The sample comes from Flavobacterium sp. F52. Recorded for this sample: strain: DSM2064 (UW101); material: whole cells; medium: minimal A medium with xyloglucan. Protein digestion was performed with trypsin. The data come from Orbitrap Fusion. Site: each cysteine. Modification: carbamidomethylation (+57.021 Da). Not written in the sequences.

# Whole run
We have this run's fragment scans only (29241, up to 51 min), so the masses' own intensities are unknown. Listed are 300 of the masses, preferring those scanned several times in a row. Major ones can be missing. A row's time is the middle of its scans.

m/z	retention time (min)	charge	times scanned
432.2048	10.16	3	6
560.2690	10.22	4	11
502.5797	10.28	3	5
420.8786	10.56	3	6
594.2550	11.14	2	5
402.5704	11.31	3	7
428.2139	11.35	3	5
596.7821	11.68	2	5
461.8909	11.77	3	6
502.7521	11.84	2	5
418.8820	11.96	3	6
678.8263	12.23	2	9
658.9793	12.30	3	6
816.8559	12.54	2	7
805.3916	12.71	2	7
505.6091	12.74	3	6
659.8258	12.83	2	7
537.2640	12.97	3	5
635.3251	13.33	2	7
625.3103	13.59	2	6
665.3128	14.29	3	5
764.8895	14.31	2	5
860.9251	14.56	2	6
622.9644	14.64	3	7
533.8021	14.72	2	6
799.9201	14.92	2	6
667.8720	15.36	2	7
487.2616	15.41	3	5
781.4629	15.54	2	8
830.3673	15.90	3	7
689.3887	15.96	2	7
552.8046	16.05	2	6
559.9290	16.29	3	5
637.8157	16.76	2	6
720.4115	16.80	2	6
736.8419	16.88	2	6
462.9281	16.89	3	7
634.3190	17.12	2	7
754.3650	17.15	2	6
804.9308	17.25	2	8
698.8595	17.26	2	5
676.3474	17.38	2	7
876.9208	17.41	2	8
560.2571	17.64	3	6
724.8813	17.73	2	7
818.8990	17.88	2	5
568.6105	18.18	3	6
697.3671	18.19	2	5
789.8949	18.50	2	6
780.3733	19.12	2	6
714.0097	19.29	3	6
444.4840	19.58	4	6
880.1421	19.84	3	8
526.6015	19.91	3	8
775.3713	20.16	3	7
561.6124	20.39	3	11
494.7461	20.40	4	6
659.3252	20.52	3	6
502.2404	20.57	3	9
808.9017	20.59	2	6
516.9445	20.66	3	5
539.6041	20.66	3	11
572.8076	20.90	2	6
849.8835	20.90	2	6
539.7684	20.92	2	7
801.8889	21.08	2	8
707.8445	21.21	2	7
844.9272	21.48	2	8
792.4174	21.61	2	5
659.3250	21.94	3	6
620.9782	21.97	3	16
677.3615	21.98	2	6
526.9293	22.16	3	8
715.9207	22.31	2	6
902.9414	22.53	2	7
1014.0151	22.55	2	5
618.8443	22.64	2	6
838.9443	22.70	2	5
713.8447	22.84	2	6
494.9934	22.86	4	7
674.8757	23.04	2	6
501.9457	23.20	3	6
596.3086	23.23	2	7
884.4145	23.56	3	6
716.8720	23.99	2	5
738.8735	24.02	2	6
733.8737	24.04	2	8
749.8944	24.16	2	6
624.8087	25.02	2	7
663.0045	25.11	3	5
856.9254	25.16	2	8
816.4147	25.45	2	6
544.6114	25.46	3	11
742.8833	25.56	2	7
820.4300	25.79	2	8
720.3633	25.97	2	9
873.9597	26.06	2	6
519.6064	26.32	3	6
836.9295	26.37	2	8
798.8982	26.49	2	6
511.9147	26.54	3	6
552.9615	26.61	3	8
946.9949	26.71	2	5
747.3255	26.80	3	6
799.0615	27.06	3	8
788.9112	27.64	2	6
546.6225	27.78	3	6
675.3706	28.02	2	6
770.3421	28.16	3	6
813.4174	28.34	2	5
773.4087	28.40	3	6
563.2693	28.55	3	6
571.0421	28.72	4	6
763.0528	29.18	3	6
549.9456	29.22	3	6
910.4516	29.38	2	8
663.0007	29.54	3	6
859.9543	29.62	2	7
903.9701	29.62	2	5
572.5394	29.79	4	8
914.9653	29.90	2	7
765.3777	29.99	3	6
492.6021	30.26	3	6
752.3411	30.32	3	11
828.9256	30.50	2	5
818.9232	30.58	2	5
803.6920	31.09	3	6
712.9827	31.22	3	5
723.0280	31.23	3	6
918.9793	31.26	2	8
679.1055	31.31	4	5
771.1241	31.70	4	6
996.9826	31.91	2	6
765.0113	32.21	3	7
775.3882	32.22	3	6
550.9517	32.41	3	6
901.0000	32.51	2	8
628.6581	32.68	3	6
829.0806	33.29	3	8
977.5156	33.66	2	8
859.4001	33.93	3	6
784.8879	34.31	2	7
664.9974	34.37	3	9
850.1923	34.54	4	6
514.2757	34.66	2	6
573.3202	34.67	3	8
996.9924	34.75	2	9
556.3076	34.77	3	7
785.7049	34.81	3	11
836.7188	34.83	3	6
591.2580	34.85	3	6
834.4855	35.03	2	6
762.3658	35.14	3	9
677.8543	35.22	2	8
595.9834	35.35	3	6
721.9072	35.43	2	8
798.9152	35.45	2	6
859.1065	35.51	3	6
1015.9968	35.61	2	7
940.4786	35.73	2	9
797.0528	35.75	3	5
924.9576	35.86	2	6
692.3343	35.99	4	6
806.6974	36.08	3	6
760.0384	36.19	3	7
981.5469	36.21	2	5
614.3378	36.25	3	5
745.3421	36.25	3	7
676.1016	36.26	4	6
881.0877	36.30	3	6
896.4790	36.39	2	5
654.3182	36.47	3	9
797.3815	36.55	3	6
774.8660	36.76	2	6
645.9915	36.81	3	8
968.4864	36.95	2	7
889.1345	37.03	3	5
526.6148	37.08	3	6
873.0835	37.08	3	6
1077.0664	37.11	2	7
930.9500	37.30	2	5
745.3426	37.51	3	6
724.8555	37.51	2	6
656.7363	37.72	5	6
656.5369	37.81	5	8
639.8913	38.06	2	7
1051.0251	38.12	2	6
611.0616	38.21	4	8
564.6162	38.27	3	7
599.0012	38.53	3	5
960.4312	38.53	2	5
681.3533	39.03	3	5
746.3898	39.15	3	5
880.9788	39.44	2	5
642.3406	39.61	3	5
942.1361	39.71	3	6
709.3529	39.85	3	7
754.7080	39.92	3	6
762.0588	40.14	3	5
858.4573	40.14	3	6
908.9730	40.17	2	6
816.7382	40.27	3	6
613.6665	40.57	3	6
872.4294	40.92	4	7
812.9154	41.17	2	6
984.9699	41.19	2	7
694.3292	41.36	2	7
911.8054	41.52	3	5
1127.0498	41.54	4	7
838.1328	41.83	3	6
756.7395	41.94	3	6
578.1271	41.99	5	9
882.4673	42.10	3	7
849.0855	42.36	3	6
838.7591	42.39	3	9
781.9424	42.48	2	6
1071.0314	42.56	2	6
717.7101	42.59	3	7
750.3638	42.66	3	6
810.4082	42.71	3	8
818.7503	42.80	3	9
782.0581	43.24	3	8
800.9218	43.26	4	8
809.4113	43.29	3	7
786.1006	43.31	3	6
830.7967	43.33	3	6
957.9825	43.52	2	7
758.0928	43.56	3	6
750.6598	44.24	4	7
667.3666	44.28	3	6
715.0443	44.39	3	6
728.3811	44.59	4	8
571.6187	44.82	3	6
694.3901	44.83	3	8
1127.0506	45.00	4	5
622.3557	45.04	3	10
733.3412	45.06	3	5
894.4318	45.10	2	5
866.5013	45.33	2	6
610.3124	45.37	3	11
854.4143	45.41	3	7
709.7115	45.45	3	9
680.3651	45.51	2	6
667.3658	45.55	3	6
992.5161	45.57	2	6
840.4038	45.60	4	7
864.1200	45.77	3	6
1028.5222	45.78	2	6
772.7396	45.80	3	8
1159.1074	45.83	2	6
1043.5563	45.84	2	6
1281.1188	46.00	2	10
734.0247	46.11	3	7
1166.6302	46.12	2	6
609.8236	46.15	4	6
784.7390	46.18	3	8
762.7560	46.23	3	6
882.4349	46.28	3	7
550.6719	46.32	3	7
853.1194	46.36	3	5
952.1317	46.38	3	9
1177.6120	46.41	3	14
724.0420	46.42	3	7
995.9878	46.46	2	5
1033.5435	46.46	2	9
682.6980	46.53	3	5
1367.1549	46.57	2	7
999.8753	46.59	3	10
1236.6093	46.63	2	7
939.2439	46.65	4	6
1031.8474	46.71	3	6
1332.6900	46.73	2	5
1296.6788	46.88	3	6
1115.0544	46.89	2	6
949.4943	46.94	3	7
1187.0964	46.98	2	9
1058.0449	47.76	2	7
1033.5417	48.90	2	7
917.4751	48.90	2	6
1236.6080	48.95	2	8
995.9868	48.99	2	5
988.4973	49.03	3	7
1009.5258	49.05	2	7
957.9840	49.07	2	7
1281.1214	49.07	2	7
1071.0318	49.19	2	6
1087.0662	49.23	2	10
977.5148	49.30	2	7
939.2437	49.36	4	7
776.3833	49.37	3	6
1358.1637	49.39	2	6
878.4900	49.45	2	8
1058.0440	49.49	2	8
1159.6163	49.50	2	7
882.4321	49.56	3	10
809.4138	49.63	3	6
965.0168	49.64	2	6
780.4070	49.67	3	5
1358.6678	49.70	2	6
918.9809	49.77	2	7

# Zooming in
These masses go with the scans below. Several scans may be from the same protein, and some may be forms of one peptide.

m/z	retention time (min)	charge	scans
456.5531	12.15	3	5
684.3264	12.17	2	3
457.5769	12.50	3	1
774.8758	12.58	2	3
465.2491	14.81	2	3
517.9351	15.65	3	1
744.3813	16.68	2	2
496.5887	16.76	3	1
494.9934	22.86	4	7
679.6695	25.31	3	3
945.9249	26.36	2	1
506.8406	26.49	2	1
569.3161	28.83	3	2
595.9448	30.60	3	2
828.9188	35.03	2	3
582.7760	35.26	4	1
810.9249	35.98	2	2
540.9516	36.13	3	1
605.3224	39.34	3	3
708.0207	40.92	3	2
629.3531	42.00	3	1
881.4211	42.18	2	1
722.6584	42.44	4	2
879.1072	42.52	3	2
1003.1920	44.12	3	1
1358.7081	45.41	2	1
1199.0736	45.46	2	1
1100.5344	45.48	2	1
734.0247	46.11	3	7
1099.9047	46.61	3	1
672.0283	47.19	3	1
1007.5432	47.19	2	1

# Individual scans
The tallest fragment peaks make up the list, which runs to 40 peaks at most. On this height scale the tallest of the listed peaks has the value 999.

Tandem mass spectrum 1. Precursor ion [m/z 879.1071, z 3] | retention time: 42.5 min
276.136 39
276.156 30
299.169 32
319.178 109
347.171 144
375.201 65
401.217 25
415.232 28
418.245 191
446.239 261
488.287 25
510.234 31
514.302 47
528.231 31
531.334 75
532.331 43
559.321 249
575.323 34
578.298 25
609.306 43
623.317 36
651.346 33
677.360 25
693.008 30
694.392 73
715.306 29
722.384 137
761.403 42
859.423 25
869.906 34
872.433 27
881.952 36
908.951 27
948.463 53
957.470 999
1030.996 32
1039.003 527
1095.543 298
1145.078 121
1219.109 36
Peak labels:
| m/z | ion |
|---|---|
| 276.156 | y2+ +EK |
| 761.403 | y6+ |
| 908.951 | y15++ |
| 957.470 | y16++ +P |
| 1039.003 | y17++ +Y |
| 1095.543 | y18++ +L |
| 1145.078 | y19++ +V |
| 347.171 | b4+ |
| 446.239 | b5+ +V |
| 559.321 | b6+ +L |
| 722.384 | b7+ +Y |
| 948.463 | y16-H2O++ |
| 319.178 | a4+ |
| 418.245 | a5+ |
| 694.392 | a7+ |
| 276.136 | internal GAF |
| 375.201 | internal GAFV |
| 528.231 | internal PTVDD |
Shortlist:
#1 AGAFVLYPTVDDTYFTLDELKEK [0.90]
Protein: a variant or close relative of Heat shock protein Hsp90 (NU08_4368, A0A444VSM1, Flavobacterium anhuiense)

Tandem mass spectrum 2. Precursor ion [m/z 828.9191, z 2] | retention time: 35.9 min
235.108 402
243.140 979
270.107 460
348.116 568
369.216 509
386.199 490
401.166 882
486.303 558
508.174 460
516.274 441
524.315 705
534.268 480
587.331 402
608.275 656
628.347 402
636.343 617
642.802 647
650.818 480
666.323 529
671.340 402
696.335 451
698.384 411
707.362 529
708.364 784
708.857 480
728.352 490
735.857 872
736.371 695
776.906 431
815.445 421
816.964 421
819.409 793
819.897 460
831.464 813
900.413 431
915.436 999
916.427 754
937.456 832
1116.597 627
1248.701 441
Peak labels:
| m/z | ion |
|---|---|
| 937.456 | y7+ |
| 386.199 | y3-NH3+ |
| 696.335 | y5-NH3+ |
| 776.906 | y13-NH3++ |
| 369.216 | b4-H2O+ |
Shortlist:
#1 SVLSYAVHSYFQQK [0.60]

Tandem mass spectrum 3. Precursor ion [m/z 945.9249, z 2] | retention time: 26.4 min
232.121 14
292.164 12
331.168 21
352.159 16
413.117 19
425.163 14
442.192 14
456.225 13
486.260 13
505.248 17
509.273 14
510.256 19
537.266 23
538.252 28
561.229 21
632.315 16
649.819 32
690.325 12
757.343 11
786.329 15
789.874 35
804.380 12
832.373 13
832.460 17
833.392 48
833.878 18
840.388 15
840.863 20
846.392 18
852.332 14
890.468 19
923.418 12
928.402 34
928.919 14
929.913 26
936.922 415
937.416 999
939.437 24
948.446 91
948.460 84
Peak labels:
| m/z | ion |
|---|---|
| 890.468 | y6+ |
| 442.192 | b4+ |
| 757.343 | b7+ +LSD |
| 425.163 | b4-NH3+ |
| 537.266 | b5-H2O+ |
| 538.252 | b5-NH3+ |
| 936.922 | precursor-H2O++ |
| 937.416 | precursor-NH3++ |
| 292.164 | internal YK |
Shortlist:
#1 QPSELSDEDYKNFYR [0.60]
Protein: Heat shock protein Hsp90 (NU08_4368, A0A444VSM1, Flavobacterium anhuiense), if the peptide is right

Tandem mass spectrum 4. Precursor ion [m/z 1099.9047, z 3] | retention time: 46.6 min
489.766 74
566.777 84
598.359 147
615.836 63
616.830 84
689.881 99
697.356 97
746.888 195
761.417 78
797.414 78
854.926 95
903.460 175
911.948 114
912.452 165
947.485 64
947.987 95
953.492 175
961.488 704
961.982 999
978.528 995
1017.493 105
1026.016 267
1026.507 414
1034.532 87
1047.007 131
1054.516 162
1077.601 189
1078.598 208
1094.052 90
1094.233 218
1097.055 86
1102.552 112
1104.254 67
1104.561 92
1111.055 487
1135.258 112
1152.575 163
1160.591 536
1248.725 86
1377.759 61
Peak labels:
| m/z | ion |
|---|---|
| 978.528 | y8+ |
| 489.766 | y8++ |
| 1077.601 | y9+ +V |
| 903.460 | y16++ |
| 1034.532 | y18++ +YV |
| 598.359 | b5+ |
| 761.417 | b6+ +Y |
| 697.356 | b11++ |
| 746.888 | b12++ +V |
| 797.414 | b13++ +T |
| 854.926 | b14++ +D |
| 911.948 | b15++ +N |
| 961.488 | b16++ +V |
| 1026.016 | b17++ +E |
| 1054.516 | b18++ +G |
| 1111.055 | b19++ +I |
| 1160.591 | b20++ +V |
| 1017.493 | b17-NH3++ |
| 1102.552 | b19-NH3++ |
| 1094.233 | precursor-NH3+++ |
| 912.452 | b15++ M+1 |
| 961.982 | b16++ M+1 |
| 1078.598 | y9+ M+1 |
Shortlist:
#1 DKIQLYQNQVYVTDNVEGIVPEFLTMLK [0.90]
Protein: Heat shock protein Hsp90 (NU08_4368, A0A444VSM1, Flavobacterium anhuiense)

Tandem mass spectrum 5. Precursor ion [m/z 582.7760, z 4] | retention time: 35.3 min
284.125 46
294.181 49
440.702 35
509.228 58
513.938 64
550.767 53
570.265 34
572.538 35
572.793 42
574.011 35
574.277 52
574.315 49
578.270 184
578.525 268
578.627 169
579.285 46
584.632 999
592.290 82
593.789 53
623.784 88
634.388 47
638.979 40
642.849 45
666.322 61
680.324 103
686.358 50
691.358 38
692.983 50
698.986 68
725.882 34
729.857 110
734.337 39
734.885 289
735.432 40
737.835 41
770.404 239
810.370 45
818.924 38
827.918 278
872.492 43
Peak labels:
| m/z | ion |
|---|---|
| 592.290 | y5+ |
| 691.358 | y6+ +V |
| 593.789 | y10++ |
| 737.835 | b12++ |
| 698.986 | b17+++ |
| 574.277 | y5-H2O+ |
| 810.370 | b13-H2O++ |
| 578.270 | precursor-H2O++++ |
| 578.525 | precursor-NH3++++ |
Shortlist:
#1 EGDLKEFWHFGQYVDKDSK [0.90]
Protein: 2OG-Fe(II) oxygenase (NU08_2252, A0A444VYT6, Flavobacterium anhuiense)

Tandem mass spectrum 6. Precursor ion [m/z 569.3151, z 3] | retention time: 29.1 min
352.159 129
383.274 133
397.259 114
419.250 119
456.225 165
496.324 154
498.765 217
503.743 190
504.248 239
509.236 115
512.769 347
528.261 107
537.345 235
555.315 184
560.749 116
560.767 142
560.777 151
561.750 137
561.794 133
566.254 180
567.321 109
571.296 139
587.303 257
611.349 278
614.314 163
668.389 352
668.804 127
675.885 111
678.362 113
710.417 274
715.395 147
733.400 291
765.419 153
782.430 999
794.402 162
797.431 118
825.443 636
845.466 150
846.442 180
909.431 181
Peak labels:
| m/z | ion |
|---|---|
| 397.259 | y3+ +HLK |
| 496.324 | y4+ +V |
| 611.349 | y5+ +D |
| 710.417 | y6+ +V |
| 825.443 | y7+ +D |
| 383.274 | b3+ +LLR |
| 537.345 | b5+ +PG |
| 668.389 | b6+ +M |
| 782.430 | b7+ +N |
| 498.765 | b9++ +VD |
| 352.159 | internal DVH |
Shortlist:
#1 LLRPGMNVDVDVHLK [0.99]
Protein: Secretion protein HlyD family protein (NU08_0180, A0A444W4P5, Flavobacterium anhuiense)

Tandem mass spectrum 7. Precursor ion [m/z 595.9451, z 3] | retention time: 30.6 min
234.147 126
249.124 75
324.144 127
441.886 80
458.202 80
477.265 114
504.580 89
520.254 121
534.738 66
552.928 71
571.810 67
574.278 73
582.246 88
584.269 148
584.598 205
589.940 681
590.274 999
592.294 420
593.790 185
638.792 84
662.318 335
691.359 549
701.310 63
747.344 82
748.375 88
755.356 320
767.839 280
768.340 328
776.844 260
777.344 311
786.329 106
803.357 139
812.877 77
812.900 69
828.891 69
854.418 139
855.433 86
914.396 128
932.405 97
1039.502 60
Compared with scan 5, this peptide measures about 542.26 Da lighter. Recurring here: that scan's y5+, y6+ and y10++.
Peak labels:
| m/z | ion |
|---|---|
| 234.147 | y2+ +SK |
| 477.265 | y4+ +KD |
| 592.294 | y5+ +D |
| 691.359 | y6+ +V |
| 854.418 | y7+ +Y |
| 1039.502 | y9+ +GQ |
| 520.254 | y9++ |
| 593.790 | y10++ +F |
| 662.318 | y11++ +H |
| 755.356 | y12++ +W |
| 828.891 | y13++ +F |
| 552.928 | y13+++ |
| 932.405 | b7+ |
| 776.844 | b12++ |
| 574.278 | y5-H2O+ |
| 582.246 | b4-H2O+ |
| 786.329 | b6-H2O+ |
| 914.396 | b7-H2O+ |
| 767.839 | b12-H2O++ |
| 249.124 | a2+ |
| 589.940 | precursor-H2O+++ |
| 590.274 | precursor-NH3+++ |
| 324.144 | internal WH |
| 768.340 | b12-H2O++ M+1 |
| 777.344 | b12++ M+1 |
Shortlist:
#1 EFWHFGQYVDKDSK [0.99]
Protein: 2OG-Fe(II) oxygenase (NU08_2252, A0A444VYT6, Flavobacterium anhuiense)

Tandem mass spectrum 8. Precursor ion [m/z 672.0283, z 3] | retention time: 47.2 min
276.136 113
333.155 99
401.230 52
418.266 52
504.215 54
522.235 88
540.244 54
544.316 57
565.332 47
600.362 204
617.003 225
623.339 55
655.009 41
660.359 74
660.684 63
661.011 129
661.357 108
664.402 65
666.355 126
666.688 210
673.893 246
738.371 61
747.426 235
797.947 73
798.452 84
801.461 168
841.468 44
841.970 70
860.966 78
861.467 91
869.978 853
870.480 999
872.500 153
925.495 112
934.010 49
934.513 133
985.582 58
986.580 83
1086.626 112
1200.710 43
Peak labels:
| m/z | ion |
|---|---|
| 418.266 | y4+ |
| 565.332 | y5+ +F |
| 664.402 | y6+ +V |
| 801.461 | y7+ +H |
| 401.230 | y7++ |
| 872.500 | y8+ +A |
| 985.582 | y9+ +L |
| 1086.626 | y10+ +T |
| 600.362 | y11++ +L |
| 673.893 | y12++ +F |
| 747.426 | y13++ +F |
| 797.947 | y14++ +T |
| 841.468 | y15++ +S |
| 869.978 | y16++ +G |
| 934.010 | y17++ +Q |
| 276.136 | b2+ +FQ |
| 333.155 | b3+ +G |
| 860.966 | y16-H2O++ |
| 861.467 | y16-NH3++ |
| 504.215 | b5-NH3+ |
| 925.495 | b17-H2O++ |
| 666.355 | precursor-NH3+++ |
| 666.688 | precursor-NH3+++ M+1 |
| 798.452 | y14++ M+1 |
| 841.970 | y15++ M+1 |
| 870.480 | y16++ M+1 |
Shortlist:
#1 FQGSTFFLTLAHVFSLAK [0.99]

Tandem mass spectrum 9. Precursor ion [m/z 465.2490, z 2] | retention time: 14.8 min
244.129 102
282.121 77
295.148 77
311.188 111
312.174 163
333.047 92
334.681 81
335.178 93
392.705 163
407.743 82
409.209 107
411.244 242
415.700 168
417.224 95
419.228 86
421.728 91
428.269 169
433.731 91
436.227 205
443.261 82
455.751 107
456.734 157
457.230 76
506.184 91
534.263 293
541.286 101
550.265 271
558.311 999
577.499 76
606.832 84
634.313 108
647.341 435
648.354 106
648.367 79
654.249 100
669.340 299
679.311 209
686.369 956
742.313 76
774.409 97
Peak labels:
| m/z | ion |
|---|---|
| 312.174 | y2+ +HR |
| 411.244 | y3+ +V |
| 558.311 | y4+ +F |
| 686.369 | y5+ +Q |
| 421.728 | y7++ +GV |
| 244.129 | b3+ +SGV |
| 295.148 | y2-NH3+ |
| 541.286 | y4-NH3+ |
| 669.340 | y5-NH3+ |
| 335.178 | y5-NH3++ |
| 456.734 | precursor-NH3++ |
Shortlist:
#1 SGVQFVHR [0.99]
Protein: Heme A synthase (ctaA, A0ABY0LV30, Flavobacterium anhuiense)

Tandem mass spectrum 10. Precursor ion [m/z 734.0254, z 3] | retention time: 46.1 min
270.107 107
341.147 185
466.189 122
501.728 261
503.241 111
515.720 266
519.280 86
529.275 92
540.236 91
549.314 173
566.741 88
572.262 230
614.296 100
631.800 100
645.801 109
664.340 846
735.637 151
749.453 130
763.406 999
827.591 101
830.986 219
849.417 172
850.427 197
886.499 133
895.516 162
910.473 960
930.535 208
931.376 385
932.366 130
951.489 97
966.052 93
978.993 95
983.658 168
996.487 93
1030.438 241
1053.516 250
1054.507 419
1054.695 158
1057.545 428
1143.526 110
Peak labels:
| m/z | ion |
|---|---|
| 549.314 | y4+ |
| 664.340 | y5+ +D |
| 763.406 | y6+ +V |
| 910.473 | y7+ +F |
| 1057.545 | y8+ +F |
| 529.275 | y8++ |
| 978.993 | y17++ |
| 931.376 | b10+ |
| 466.189 | b10++ |
| 1030.438 | b11+ +V |
| 515.720 | b11++ |
| 1143.526 | b12+ +L |
| 572.262 | b12++ |
| 645.801 | b13++ +F |
Shortlist:
#1 DGAGSDQGKDVLFFVDNIFR [0.90]
Protein: ATP synthase subunit beta (atpD, A0A1G5CDD4, Flavobacterium anhuiense)

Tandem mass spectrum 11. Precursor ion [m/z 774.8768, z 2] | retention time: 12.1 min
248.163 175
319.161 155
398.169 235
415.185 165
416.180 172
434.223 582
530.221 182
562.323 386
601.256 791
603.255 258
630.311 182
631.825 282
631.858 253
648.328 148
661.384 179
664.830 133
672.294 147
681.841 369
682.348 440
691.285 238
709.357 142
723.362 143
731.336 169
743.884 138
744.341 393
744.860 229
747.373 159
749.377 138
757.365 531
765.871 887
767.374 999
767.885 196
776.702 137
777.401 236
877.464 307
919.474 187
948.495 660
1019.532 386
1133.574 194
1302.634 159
Peak labels:
| m/z | ion |
|---|---|
| 248.163 | y2+ +TK |
| 434.223 | y4+ +DA |
| 562.323 | y5+ +K |
| 661.384 | y6+ +V |
| 877.464 | y8+ +TD |
| 948.495 | y9+ +A |
| 1019.532 | y10+ +A |
| 1133.574 | y11+ +N |
| 681.841 | y13++ +TQ |
| 416.180 | b4+ |
| 530.221 | b5+ +N |
| 601.256 | b6+ +A |
| 672.294 | b7+ +A |
| 398.169 | b4-H2O+ |
| 765.871 | precursor-H2O++ |
| 682.348 | y13++ M+1 |
Shortlist:
#1 DATQNAATDVKDATK [0.99]

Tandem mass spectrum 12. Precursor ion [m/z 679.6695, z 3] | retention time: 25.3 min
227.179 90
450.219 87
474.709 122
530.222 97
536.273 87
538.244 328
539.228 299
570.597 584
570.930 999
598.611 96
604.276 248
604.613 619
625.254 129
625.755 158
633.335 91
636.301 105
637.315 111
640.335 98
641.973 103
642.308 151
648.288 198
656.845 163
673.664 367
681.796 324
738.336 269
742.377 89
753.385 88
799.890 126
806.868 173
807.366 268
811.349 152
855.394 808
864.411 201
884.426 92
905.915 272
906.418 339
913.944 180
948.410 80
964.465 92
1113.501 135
Peak labels:
| m/z | ion |
|---|---|
| 648.288 | y5+ |
| 811.349 | y6+ +Y |
| 948.410 | y7+ +H |
| 474.709 | y7++ |
| 539.228 | y8++ +E |
| 625.254 | y10++ +GD |
| 681.796 | y11++ +L |
| 738.336 | y12++ +I |
| 806.868 | y13++ +H |
| 855.394 | y14++ +P |
| 570.597 | y14+++ |
| 905.915 | y15++ +T |
| 641.973 | y16+++ +L |
| 530.222 | y8-H2O++ |
| 673.664 | precursor-H2O+++ |
| 633.335 | internal PHILGD |
| 570.930 | y14+++ M+1 |
| 625.755 | y10++ M+1 |
| 642.308 | y16+++ M+1 |
| 807.366 | y13++ M+1 |
| 906.418 | y15++ M+1 |
Shortlist:
#1 ILTPHILGDEHYNCAQR [0.99]
Protein: ATP synthase subunit beta (atpD, A0A1G5CDD4, Flavobacterium anhuiense)

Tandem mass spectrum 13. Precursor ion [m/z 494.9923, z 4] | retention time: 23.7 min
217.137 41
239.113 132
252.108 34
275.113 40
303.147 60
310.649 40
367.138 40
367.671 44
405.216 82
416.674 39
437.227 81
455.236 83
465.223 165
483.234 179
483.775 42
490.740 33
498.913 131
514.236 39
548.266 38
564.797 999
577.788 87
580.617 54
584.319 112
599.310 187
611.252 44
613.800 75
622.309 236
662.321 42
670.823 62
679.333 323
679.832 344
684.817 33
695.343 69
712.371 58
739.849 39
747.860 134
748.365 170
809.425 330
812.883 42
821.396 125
Peak labels: nothing assigned
Shortlist: unknown

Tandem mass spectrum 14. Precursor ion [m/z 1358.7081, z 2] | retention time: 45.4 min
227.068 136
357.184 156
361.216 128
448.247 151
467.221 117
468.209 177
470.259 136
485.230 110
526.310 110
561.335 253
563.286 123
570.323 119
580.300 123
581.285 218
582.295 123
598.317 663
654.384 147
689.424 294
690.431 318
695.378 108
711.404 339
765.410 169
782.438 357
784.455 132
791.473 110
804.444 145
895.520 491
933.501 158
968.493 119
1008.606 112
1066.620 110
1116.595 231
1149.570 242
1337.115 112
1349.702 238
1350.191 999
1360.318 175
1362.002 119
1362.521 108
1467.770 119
Peak labels:
| m/z | ion |
|---|---|
| 361.216 | y3+ +VSR |
| 448.247 | y4+ +S |
| 561.335 | y5+ +L |
| 689.424 | y6+ +K |
| 804.444 | y7+ +D |
| 933.501 | y8+ +E |
| 1149.570 | y10+ +SE |
| 1116.595 | y20++ |
| 485.230 | b4+ |
| 598.317 | b5+ +I |
| 711.404 | b6+ +I |
| 782.438 | b7+ +A |
| 895.520 | b8+ +I |
| 1008.606 | b9+ +L |
| 467.221 | b4-H2O+ |
| 468.209 | b4-NH3+ |
| 580.300 | b5-H2O+ |
| 581.285 | b5-NH3+ |
| 765.410 | b7-NH3+ |
| 570.323 | a5+ |
| 1349.702 | precursor-H2O++ |
| 1350.191 | precursor-NH3++ |
| 470.259 | internal LQDI |
Shortlist:
#1 QLQDIIAILGMEELSEEDKLSVSR [0.99]
Protein: a variant or close relative of ATP synthase subunit beta (atpD, A0A1G5CDD4, Flavobacterium anhuiense)

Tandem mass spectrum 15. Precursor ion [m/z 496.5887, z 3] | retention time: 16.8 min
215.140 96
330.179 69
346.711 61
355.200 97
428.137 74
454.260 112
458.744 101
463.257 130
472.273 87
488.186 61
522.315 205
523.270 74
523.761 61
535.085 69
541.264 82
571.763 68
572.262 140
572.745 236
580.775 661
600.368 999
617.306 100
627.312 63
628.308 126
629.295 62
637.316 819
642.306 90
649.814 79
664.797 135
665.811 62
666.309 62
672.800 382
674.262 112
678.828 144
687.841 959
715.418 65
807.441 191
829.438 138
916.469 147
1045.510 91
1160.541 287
Peak labels:
| m/z | ion |
|---|---|
| 600.368 | y5+ |
| 829.438 | y7+ +ND |
| 916.469 | y8+ +S |
| 458.744 | y8++ |
| 1045.510 | y9+ +E |
| 523.270 | y9++ |
| 1160.541 | y10+ +D |
| 580.775 | y10++ |
| 637.316 | y11++ +I |
| 687.841 | y12++ +T |
| 215.140 | b2+ +IT |
| 571.763 | y10-H2O++ |
| 572.262 | y10-NH3++ |
| 628.308 | y11-H2O++ |
| 678.828 | y12-H2O++ |
Shortlist:
#1 ITIDESNDPEKVK [0.99]
Protein: Secretion protein HlyD family protein (NU08_0180, A0A444W4P5, Flavobacterium anhuiense)

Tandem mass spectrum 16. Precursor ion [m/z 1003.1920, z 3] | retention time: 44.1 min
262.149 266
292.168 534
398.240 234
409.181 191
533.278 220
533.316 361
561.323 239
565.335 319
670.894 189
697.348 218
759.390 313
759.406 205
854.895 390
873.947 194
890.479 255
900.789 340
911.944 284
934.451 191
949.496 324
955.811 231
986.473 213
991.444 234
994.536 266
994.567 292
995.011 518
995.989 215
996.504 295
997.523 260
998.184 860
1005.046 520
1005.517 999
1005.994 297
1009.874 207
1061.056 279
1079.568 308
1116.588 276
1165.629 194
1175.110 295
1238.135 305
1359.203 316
Peak labels:
| m/z | ion |
|---|---|
| 262.149 | y2+ +SR |
| 854.895 | y15++ |
| 1116.588 | y20++ |
| 1238.135 | y22++ +QD |
| 292.168 | b2+ +YK |
| 533.316 | b4+ +QL |
| 995.011 | y18-NH3++ |
| 997.523 | precursor-NH3+++ |
Shortlist:
#1 YKQLQDIIAILGMEELSEEDKLSVSR [0.55]
Protein: a variant or close relative of ATP synthase subunit beta (atpD, A0A1G5CDD4, Flavobacterium anhuiense), if the peptide is right

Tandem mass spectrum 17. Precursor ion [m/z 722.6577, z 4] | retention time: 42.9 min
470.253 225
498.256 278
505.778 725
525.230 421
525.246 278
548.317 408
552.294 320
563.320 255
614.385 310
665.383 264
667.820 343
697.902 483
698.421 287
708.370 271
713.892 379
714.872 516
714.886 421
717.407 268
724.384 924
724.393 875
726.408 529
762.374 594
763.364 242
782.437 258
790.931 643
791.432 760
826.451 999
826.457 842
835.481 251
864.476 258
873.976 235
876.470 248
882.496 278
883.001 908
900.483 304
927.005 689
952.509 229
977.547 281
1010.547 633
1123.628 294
Peak labels: nothing assigned
Shortlist: none found

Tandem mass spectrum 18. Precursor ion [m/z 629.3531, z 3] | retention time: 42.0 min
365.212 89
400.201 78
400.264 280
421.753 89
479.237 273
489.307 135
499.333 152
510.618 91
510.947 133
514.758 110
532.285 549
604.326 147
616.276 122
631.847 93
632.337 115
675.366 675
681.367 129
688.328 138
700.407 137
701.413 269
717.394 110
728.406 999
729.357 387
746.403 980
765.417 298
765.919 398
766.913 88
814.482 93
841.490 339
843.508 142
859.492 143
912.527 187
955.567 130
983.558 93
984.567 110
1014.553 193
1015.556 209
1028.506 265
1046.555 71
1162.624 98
Peak labels: nothing assigned
Shortlist: no confident match
Some peaks fit a peptide that may have been co-isolated: RLDFPVLAAPAVTFGDITEVPKR (4+, m/z 628.85): y3+ 400.264, y4+ 499.333, b4+ 532.285, b6+ 728.406, b7+ 841.490, b8+ 912.527, y9+ 1014.553

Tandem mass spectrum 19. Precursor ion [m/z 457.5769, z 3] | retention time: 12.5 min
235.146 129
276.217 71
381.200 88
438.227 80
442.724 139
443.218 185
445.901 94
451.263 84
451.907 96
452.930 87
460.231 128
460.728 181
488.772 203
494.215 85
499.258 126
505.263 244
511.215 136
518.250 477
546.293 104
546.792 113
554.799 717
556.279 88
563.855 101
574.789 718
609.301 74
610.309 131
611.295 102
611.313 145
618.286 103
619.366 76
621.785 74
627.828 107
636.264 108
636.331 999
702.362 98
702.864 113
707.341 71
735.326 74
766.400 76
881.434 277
Peak labels:
| m/z | ion |
|---|---|
| 766.400 | y6+ |
| 881.434 | y7+ +D |
| 505.263 | y8++ +K |
| 554.799 | y9++ +V |
| 636.331 | y10++ +Y |
| 546.293 | y9-NH3++ |
| 627.828 | y10-NH3++ |
| 235.146 | a2+ |
| 451.907 | precursor-NH3+++ |
| 546.792 | y9-NH3++ M+1 |
Shortlist:
#1 VYVKDNDYVKK [0.90]
Protein: Secretion protein HlyD family protein (NU08_0180, A0A444W4P5, Flavobacterium anhuiense)

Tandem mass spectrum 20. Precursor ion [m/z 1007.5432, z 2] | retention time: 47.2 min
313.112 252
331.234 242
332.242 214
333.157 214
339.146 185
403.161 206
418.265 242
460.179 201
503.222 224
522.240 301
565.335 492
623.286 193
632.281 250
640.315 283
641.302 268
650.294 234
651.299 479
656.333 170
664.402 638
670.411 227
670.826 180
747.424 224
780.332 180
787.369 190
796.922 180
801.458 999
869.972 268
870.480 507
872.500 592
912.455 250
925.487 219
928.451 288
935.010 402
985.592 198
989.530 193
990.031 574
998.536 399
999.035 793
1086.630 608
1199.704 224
Same neutral mass as scan 8, in a different charge state and at about the same time. Recurring here: that scan's y5+, y6+, y7+, y8+, y9+, y10+, y13++ and y16++.
Peak labels:
| m/z | ion |
|---|---|
| 331.234 | y3+ +LAK |
| 418.265 | y4+ +S |
| 565.335 | y5+ +F |
| 664.402 | y6+ +V |
| 801.458 | y7+ +H |
| 872.500 | y8+ +A |
| 985.592 | y9+ +L |
| 1086.630 | y10+ +T |
| 1199.704 | y11+ +L |
| 747.424 | y13++ +FF |
| 869.972 | y16++ +GST |
| 333.157 | b3+ +FQG |
| 928.451 | b8+ |
| 403.161 | b4-NH3+ |
| 503.222 | b5-H2O+ |
| 650.294 | b6-H2O+ |
| 925.487 | b17-H2O++ |
| 998.536 | precursor-H2O++ |
| 999.035 | precursor-NH3++ |
| 870.480 | y16++ M+1 |
Shortlist:
#1 FQGSTFFLTLAHVFSLAK [0.99]

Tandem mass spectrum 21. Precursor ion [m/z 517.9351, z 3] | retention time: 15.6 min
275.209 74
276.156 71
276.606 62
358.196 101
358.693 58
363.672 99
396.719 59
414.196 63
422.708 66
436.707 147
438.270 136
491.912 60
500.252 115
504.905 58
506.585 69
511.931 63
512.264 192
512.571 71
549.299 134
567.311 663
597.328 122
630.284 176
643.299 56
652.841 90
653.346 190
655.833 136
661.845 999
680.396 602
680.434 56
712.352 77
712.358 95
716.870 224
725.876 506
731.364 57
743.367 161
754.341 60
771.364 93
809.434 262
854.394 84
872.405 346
Peak labels:
| m/z | ion |
|---|---|
| 275.209 | y2+ +KK |
| 438.270 | y3+ +Y |
| 567.311 | y4+ +E |
| 680.396 | y5+ +I |
| 809.434 | y6+ +E |
| 597.328 | y9++ +RDL |
| 661.845 | y10++ +E |
| 725.876 | y11++ +Q |
| 630.284 | b5+ |
| 743.367 | b6+ +L |
| 872.405 | b7+ +E |
| 436.707 | b7++ |
| 549.299 | y4-H2O+ |
| 652.841 | y10-H2O++ |
| 716.870 | y11-H2O++ |
| 363.672 | b6-NH3++ |
| 854.394 | b7-H2O+ |
| 511.931 | precursor-H2O+++ |
| 512.264 | precursor-NH3+++ |
Shortlist:
#1 TQERDLEIEYKK [0.99]

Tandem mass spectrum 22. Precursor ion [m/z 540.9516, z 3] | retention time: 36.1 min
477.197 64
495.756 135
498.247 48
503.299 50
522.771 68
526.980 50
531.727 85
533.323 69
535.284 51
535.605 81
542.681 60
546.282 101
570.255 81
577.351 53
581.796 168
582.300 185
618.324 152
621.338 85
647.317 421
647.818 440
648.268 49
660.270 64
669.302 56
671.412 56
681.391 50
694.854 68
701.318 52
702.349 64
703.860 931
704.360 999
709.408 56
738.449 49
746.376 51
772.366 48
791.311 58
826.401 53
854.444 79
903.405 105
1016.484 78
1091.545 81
Peak labels:
| m/z | ion |
|---|---|
| 495.756 | y8++ |
| 1091.545 | y9+ +T |
| 546.282 | y9++ |
| 581.796 | y10++ +A |
| 647.317 | y11++ +M |
| 703.860 | y12++ +I |
| 694.854 | y12-H2O++ |
| 582.300 | y10++ M+1 |
| 647.818 | y11++ M+1 |
| 704.360 | y12++ M+1 |
Shortlist:
#1 TIIMATHDYALLMK [0.75]
#2 TILMATHDYALLMK [0.10]
Protein: a variant or close relative of Cell division transport system ATP-binding protein (SAMN02927916_1665, A0ABY0LKF8, Flavobacterium anhuiense)

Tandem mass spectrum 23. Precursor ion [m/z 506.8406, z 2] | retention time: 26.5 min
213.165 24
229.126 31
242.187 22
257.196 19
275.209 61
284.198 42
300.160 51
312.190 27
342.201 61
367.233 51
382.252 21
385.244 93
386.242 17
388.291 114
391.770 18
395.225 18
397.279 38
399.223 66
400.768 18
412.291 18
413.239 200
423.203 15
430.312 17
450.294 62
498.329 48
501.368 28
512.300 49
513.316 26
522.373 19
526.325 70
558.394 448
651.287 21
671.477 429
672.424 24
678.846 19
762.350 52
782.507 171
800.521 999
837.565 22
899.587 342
Peak labels:
| m/z | ion |
|---|---|
| 275.209 | y2+ +KK |
| 388.291 | y3+ +I |
| 501.368 | y4+ +L |
| 558.394 | y5+ +G |
| 671.477 | y6+ +L |
| 800.521 | y7+ +E |
| 400.768 | y7++ |
| 899.587 | y8+ +V |
| 450.294 | y8++ |
| 342.201 | b3+ +LVE |
| 512.300 | b5+ +LG |
| 257.196 | y2-H2O+ |
| 782.507 | y7-H2O+ |
| 498.329 | precursor-NH3++ |
| 242.187 | internal IK |
| 284.198 | internal LGL |
| 397.279 | internal LGLI |
| 399.223 | internal VELG |
| 412.291 | internal GLIK |
| 413.239 | internal ELGL |
Shortlist:
#1 LVELGLIKK [0.85]
#2 LVELGLLKK [0.15]
Protein: 2OG-Fe(II) oxygenase (NU08_2252, A0A444VYT6, Flavobacterium anhuiense)

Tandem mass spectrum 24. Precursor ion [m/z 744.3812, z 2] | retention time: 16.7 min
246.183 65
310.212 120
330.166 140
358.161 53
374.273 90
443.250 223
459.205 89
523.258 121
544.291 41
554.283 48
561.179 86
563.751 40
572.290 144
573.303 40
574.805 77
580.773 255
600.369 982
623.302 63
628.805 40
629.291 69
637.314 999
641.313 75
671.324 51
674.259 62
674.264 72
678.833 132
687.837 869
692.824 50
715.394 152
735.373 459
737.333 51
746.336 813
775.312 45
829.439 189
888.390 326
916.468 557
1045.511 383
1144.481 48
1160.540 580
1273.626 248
Same neutral mass as scan 15, at another charge and at about the same time. Shared peaks include scan 15's y7+, y8+, y9+, y9++, y10+, y10++, y11++ and y12++.
Peak labels:
| m/z | ion |
|---|---|
| 246.183 | y2+ +VK |
| 374.273 | y3+ +K |
| 600.369 | y5+ +PE |
| 715.394 | y6+ +D |
| 829.439 | y7+ +N |
| 916.468 | y8+ +S |
| 1045.511 | y9+ +E |
| 523.258 | y9++ |
| 1160.540 | y10+ +D |
| 580.773 | y10++ |
| 1273.626 | y11+ +I |
| 637.314 | y11++ |
| 687.837 | y12++ +T |
| 443.250 | b4+ |
| 572.290 | b5+ +E |
| 888.390 | b8+ +SND |
| 671.324 | b12++ |
| 628.805 | y11-NH3++ |
| 678.833 | y12-H2O++ |
| 310.212 | b3-H2O+ |
| 554.283 | b5-H2O+ |
| 641.313 | b6-H2O+ |
| 544.291 | a5+ |
| 735.373 | precursor-H2O++ |
| 330.166 | internal TID |
| 358.161 | internal IDE |
| 459.205 | internal TIDE |
Shortlist:
#1 ITIDESNDPEKVK [0.99]
Protein: Secretion protein HlyD family protein (NU08_0180, A0A444W4P5, Flavobacterium anhuiense)

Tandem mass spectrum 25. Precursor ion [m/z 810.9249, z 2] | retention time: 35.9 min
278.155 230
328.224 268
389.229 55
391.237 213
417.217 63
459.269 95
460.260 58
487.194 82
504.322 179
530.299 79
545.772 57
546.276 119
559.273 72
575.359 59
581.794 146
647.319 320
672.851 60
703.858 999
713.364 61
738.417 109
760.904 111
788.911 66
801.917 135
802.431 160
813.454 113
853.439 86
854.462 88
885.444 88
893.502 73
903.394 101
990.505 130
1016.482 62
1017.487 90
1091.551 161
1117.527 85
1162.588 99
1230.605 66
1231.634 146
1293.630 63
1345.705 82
Peak labels:
| m/z | ion |
|---|---|
| 278.155 | y2+ +MK |
| 391.237 | y3+ +L |
| 504.322 | y4+ +L |
| 575.359 | y5+ +A |
| 738.417 | y6+ +Y |
| 853.439 | y7+ +D |
| 990.505 | y8+ +H |
| 1091.551 | y9+ +T |
| 546.276 | y9++ |
| 1162.588 | y10+ +A |
| 581.794 | y10++ |
| 1293.630 | y11+ +M |
| 647.319 | y11++ |
| 703.858 | y12++ +I |
| 328.224 | b3+ +TII |
| 459.269 | b4+ +M |
| 530.299 | b5+ +A |
| 1117.527 | b10+ |
| 559.273 | b10++ |
| 1230.605 | b11+ +L |
| 801.917 | precursor-H2O++ |
| 417.217 | internal IMAT |
| 487.194 | internal HDYA |
Shortlist:
#1 TIIMATHDYALLMK [0.85]
#2 TILMATHDYALLMK [0.15]
Protein: a variant or close relative of Cell division transport system ATP-binding protein (SAMN02927916_1665, A0ABY0LKF8, Flavobacterium anhuiense)

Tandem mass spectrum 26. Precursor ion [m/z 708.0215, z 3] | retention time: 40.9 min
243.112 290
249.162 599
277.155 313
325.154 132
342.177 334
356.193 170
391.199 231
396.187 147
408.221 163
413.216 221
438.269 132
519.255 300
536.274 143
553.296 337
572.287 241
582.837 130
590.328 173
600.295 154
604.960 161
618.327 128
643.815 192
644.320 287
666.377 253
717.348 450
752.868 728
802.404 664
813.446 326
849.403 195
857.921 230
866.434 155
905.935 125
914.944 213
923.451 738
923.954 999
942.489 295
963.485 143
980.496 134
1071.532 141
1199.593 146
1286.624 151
Peak labels:
| m/z | ion |
|---|---|
| 438.269 | y3+ +KYK |
| 553.296 | y4+ +D |
| 666.377 | y5+ +L |
| 813.446 | y6+ +F |
| 942.489 | y7+ +E |
| 1071.532 | y8+ +E |
| 536.274 | y8++ |
| 1199.593 | y10+ +GA |
| 600.295 | y10++ |
| 1286.624 | y11+ +S |
| 643.815 | y11++ |
| 717.348 | y12++ +F |
| 752.868 | y13++ +A |
| 802.404 | y14++ +V |
| 866.434 | y15++ +Q |
| 277.155 | b2+ +YI |
| 391.199 | b3+ +N |
| 519.255 | b4+ +Q |
| 618.327 | b5+ +V |
| 923.451 | b8+ +AFS |
| 857.921 | y15-NH3++ |
| 914.944 | y16-NH3++ |
| 249.162 | a2+ |
| 590.328 | a5+ |
| 342.177 | internal NQV |
| 356.193 | internal INQ |
| 413.216 | internal NQVA |
| 644.320 | y11++ M+1 |
Shortlist:
#1 YINQVAFSGAEEFLDKYK [0.99]
Protein: Heat shock protein Hsp90 (NU08_4368, A0A444VSM1, Flavobacterium anhuiense)

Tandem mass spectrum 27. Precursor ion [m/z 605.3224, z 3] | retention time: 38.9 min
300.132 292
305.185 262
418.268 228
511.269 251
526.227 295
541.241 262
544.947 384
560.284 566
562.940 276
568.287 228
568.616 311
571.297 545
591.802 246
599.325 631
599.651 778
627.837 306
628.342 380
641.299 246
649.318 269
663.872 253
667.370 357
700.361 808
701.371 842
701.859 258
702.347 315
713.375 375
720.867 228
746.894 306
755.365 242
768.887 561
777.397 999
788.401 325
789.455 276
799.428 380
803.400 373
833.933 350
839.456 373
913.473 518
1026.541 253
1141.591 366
Peak labels:
| m/z | ion |
|---|---|
| 305.185 | y3+ +TGK |
| 418.268 | y4+ +I |
| 591.802 | b10++ |
| 649.318 | b11++ +D |
| 746.894 | b13-NH3++ |
| 599.325 | precursor-H2O+++ |
| 599.651 | precursor-NH3+++ |
Shortlist:
#1 HTLLTFHNAFDVITGK [0.90]
Protein: Pectate lyase (SAMN02927916_4057, A0ABY0M1M9, Flavobacterium anhuiense)

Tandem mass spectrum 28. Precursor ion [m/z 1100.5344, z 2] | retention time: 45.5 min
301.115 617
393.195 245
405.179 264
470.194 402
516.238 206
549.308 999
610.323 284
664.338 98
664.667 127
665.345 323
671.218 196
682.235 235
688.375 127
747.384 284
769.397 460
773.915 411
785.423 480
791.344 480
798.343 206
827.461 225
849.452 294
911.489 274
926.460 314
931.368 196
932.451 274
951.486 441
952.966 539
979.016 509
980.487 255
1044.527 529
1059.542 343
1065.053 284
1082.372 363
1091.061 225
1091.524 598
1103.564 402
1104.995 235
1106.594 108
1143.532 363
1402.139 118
Same neutral mass as scan 10, in a different charge state. Recurring here: scan 10's b10+, b12+, y4+ and y5+.
Peak labels:
| m/z | ion |
|---|---|
| 549.308 | y4+ |
| 664.338 | y5+ +D |
| 785.423 | y13++ |
| 849.452 | y14++ +Q |
| 301.115 | b4+ |
| 931.368 | b10+ |
| 1143.532 | b12+ +VL |
| 671.218 | b8-NH3+ |
| 798.343 | b9-H2O+ |
| 1091.524 | precursor-H2O++ |
Shortlist:
#1 DGAGSDQGKDVLFFVDNIFR [0.90]
Protein: ATP synthase subunit beta (atpD, A0A1G5CDD4, Flavobacterium anhuiense)

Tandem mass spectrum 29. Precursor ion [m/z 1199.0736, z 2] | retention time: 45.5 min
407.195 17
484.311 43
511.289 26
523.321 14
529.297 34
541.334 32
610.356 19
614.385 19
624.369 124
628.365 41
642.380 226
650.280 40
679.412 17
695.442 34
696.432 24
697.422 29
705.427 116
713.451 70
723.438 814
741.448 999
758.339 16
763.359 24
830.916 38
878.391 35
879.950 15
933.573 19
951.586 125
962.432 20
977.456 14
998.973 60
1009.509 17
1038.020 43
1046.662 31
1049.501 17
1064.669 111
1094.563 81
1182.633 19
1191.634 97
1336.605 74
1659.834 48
Peak labels:
| m/z | ion |
|---|---|
| 998.973 | y18++ |
| 1049.501 | y19++ +T |
| 758.339 | b7+ |
| 962.432 | b9+ +GF |
Shortlist:
#1 IDATPMEGFNPAAFNEILGFDK [0.60]

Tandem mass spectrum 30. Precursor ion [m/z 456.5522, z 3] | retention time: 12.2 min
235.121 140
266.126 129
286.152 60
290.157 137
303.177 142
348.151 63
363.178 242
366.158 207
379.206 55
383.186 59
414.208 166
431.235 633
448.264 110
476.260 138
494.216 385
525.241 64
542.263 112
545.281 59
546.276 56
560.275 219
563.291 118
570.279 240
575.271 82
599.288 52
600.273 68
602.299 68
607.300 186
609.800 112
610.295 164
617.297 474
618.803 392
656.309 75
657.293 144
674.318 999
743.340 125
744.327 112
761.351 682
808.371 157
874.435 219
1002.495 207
Peak labels:
| m/z | ion |
|---|---|
| 303.177 | y2+ +QR |
| 431.235 | y3+ +Q |
| 560.275 | y4+ +E |
| 617.297 | y5+ +G |
| 674.318 | y6+ +G |
| 761.351 | y7+ +S |
| 874.435 | y8+ +L |
| 1002.495 | y9+ +Q |
| 570.279 | y10++ +H |
| 618.803 | y11++ +P |
| 366.158 | b3+ +MPH |
| 494.216 | b4+ +Q |
| 607.300 | b5+ +L |
| 808.371 | b8+ +SGG |
| 286.152 | y2-NH3+ |
| 414.208 | y3-NH3+ |
| 542.263 | y4-H2O+ |
| 599.288 | y5-H2O+ |
| 600.273 | y5-NH3+ |
| 656.309 | y6-H2O+ |
| 657.293 | y6-NH3+ |
| 743.340 | y7-H2O+ |
| 744.327 | y7-NH3+ |
| 609.800 | y11-H2O++ |
| 610.295 | y11-NH3++ |
| 348.151 | b3-H2O+ |
| 266.126 | internal HQ |
| 363.178 | internal PHQ |
| 379.206 | internal HQL |
| 476.260 | internal PHQL |
| 563.291 | internal PHQLS |
Shortlist:
#1 MPHQLSGGEQQR [0.99]
Protein: Cell division transport system ATP-binding protein (SAMN02927916_1665, A0ABY0LKF8, Flavobacterium anhuiense)

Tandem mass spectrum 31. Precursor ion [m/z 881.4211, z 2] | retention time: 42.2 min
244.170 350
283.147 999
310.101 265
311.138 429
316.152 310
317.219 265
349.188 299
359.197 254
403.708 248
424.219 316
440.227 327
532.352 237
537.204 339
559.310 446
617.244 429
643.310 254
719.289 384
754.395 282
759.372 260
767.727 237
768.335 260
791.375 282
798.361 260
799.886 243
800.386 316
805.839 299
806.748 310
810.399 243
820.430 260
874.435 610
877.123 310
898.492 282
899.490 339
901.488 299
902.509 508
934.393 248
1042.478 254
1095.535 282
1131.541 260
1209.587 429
Peak labels:
| m/z | ion |
|---|---|
| 244.170 | y2+ +PK |
| 359.197 | y3+ +D |
| 559.310 | y5+ +SL |
| 1095.535 | y9+ |
| 1209.587 | y10+ +N |
| 799.886 | y13++ +FLE |
| 311.138 | b2+ +YF |
| 424.219 | b3+ +L |
| 791.375 | y13-NH3++ |
| 283.147 | a2+ |
| 316.152 | internal SLD |
| 800.386 | y13++ M+1 |
Shortlist:
#1 YFLENEMLYSLDPK [0.99]

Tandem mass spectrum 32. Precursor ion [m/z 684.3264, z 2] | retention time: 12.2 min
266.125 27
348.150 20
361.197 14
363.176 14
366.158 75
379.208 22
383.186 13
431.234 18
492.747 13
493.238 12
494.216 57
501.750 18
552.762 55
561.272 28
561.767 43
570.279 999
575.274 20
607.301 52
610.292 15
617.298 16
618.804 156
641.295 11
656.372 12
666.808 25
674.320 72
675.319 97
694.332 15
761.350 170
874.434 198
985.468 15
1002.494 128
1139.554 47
Same neutral mass as scan 30, at another charge and at about the same time. The peaks in common include that scan's y3+, y5+, y6+, y7+, y8+, y9+, y10++ and y11++.
Peak labels:
| m/z | ion |
|---|---|
| 431.234 | y3+ +QQR |
| 617.298 | y5+ +GE |
| 674.320 | y6+ +G |
| 761.350 | y7+ +S |
| 874.434 | y8+ +L |
| 1002.494 | y9+ +Q |
| 501.750 | y9++ |
| 1139.554 | y10+ +H |
| 570.279 | y10++ |
| 618.804 | y11++ +P |
| 366.158 | b3+ +MPH |
| 494.216 | b4+ +Q |
| 607.301 | b5+ +L |
| 694.332 | b6+ +S |
| 985.468 | y9-NH3+ |
| 492.747 | y9-H2O++ |
| 493.238 | y9-NH3++ |
| 561.272 | y10-H2O++ |
| 561.767 | y10-NH3++ |
| 610.292 | y11-NH3++ |
| 348.150 | b3-H2O+ |
| 675.319 | precursor-H2O++ |
| 266.125 | internal HQ |
| 363.176 | internal PHQ |
| 379.208 | internal HQL |
Shortlist:
#1 MPHQLSGGEQQR [0.99]
Protein: Cell division transport system ATP-binding protein (SAMN02927916_1665, A0ABY0LKF8, Flavobacterium anhuiense)

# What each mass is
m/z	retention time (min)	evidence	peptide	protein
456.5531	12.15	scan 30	MPHQLSGGEQQR	Cell division transport system ATP-binding protein (A0ABY0LKF8)
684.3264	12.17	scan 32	MPHQLSGGEQQR	Cell division transport system ATP-binding protein (A0ABY0LKF8)
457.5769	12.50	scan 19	VYVKDNDYVKK	Secretion protein HlyD family protein (A0A444W4P5)
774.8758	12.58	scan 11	DATQNAATDVKDATK	-
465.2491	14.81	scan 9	SGVQFVHR	ctaA
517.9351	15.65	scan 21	TQERDLEIEYKK	-
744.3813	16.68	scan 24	ITIDESNDPEKVK	Secretion protein HlyD family protein (A0A444W4P5)
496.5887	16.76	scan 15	ITIDESNDPEKVK	Secretion protein HlyD family protein (A0A444W4P5)
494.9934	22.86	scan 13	unknown	-
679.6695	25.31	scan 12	ILTPHILGDEHYNCAQR	atpD
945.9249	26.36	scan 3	QPSELSDEDYKNFYR (uncertain)	Heat shock protein Hsp90 (A0A444VSM1), if the peptide is right
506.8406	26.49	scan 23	LVELGLIKK	2OG-Fe(II) oxygenase (A0A444VYT6)
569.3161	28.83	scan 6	LLRPGMNVDVDVHLK	Secretion protein HlyD family protein (A0A444W4P5)
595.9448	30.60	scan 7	EFWHFGQYVDKDSK	2OG-Fe(II) oxygenase (A0A444VYT6)
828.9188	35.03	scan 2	SVLSYAVHSYFQQK (uncertain)	-
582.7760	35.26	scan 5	EGDLKEFWHFGQYVDKDSK	2OG-Fe(II) oxygenase (A0A444VYT6)
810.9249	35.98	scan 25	TIIMATHDYALLMK	a variant or close relative of Cell division transport system ATP-binding protein (A0ABY0LKF8)
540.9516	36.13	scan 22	TIIMATHDYALLMK (I or L uncertain)	a variant or close relative of Cell division transport system ATP-binding protein (A0ABY0LKF8)
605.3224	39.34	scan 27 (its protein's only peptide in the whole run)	HTLLTFHNAFDVITGK	Pectate lyase (A0ABY0M1M9) (rests on one peptide)
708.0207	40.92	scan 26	YINQVAFSGAEEFLDKYK	Heat shock protein Hsp90 (A0A444VSM1)
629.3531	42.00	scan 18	unknown	-
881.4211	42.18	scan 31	YFLENEMLYSLDPK	-
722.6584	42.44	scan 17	unknown	-
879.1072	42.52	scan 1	AGAFVLYPTVDDTYFTLDELKEK	a variant or close relative of Heat shock protein Hsp90 (A0A444VSM1)
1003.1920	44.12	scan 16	YKQLQDIIAILGMEELSEEDKLSVSR (uncertain)	a variant or close relative of atpD, if the peptide is right
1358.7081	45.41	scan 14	QLQDIIAILGMEELSEEDKLSVSR	a variant or close relative of atpD
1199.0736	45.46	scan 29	IDATPMEGFNPAAFNEILGFDK (uncertain)	-
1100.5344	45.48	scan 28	DGAGSDQGKDVLFFVDNIFR	atpD
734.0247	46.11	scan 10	DGAGSDQGKDVLFFVDNIFR	atpD
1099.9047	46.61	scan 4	DKIQLYQNQVYVTDNVEGIVPEFLTMLK	Heat shock protein Hsp90 (A0A444VSM1)
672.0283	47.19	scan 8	FQGSTFFLTLAHVFSLAK	-
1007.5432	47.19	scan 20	FQGSTFFLTLAHVFSLAK	-

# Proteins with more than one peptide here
- Scans 1, 4 and 26: 3 peptides of Heat shock protein Hsp90 (NU08_4368, A0A444VSM1, Flavobacterium anhuiense) or of its close relatives. Scan 3 may belong here too.
- Scans 5, 7 and 23: 3 peptides of 2OG-Fe(II) oxygenase (NU08_2252, A0A444VYT6, Flavobacterium anhuiense). These scans cover residues 94-112 and 308-316 of its 316 residues.
- Scans 6, 15, 19 and 24: 3 peptides of Secretion protein HlyD family protein (NU08_0180, A0A444W4P5, Flavobacterium anhuiense). These scans cover residues 61-71 and 332-359 of its 359 residues.
- Scans 10, 12, 14 and 28: 3 peptides of ATP synthase subunit beta (atpD, A0A1G5CDD4, Flavobacterium anhuiense) or of its close relatives. Scan 16 may belong here too.
- Scans 22, 25, 30 and 32: 2 peptides of Cell division transport system ATP-binding protein (SAMN02927916_1665, A0ABY0LKF8, Flavobacterium anhuiense) or of its close relatives.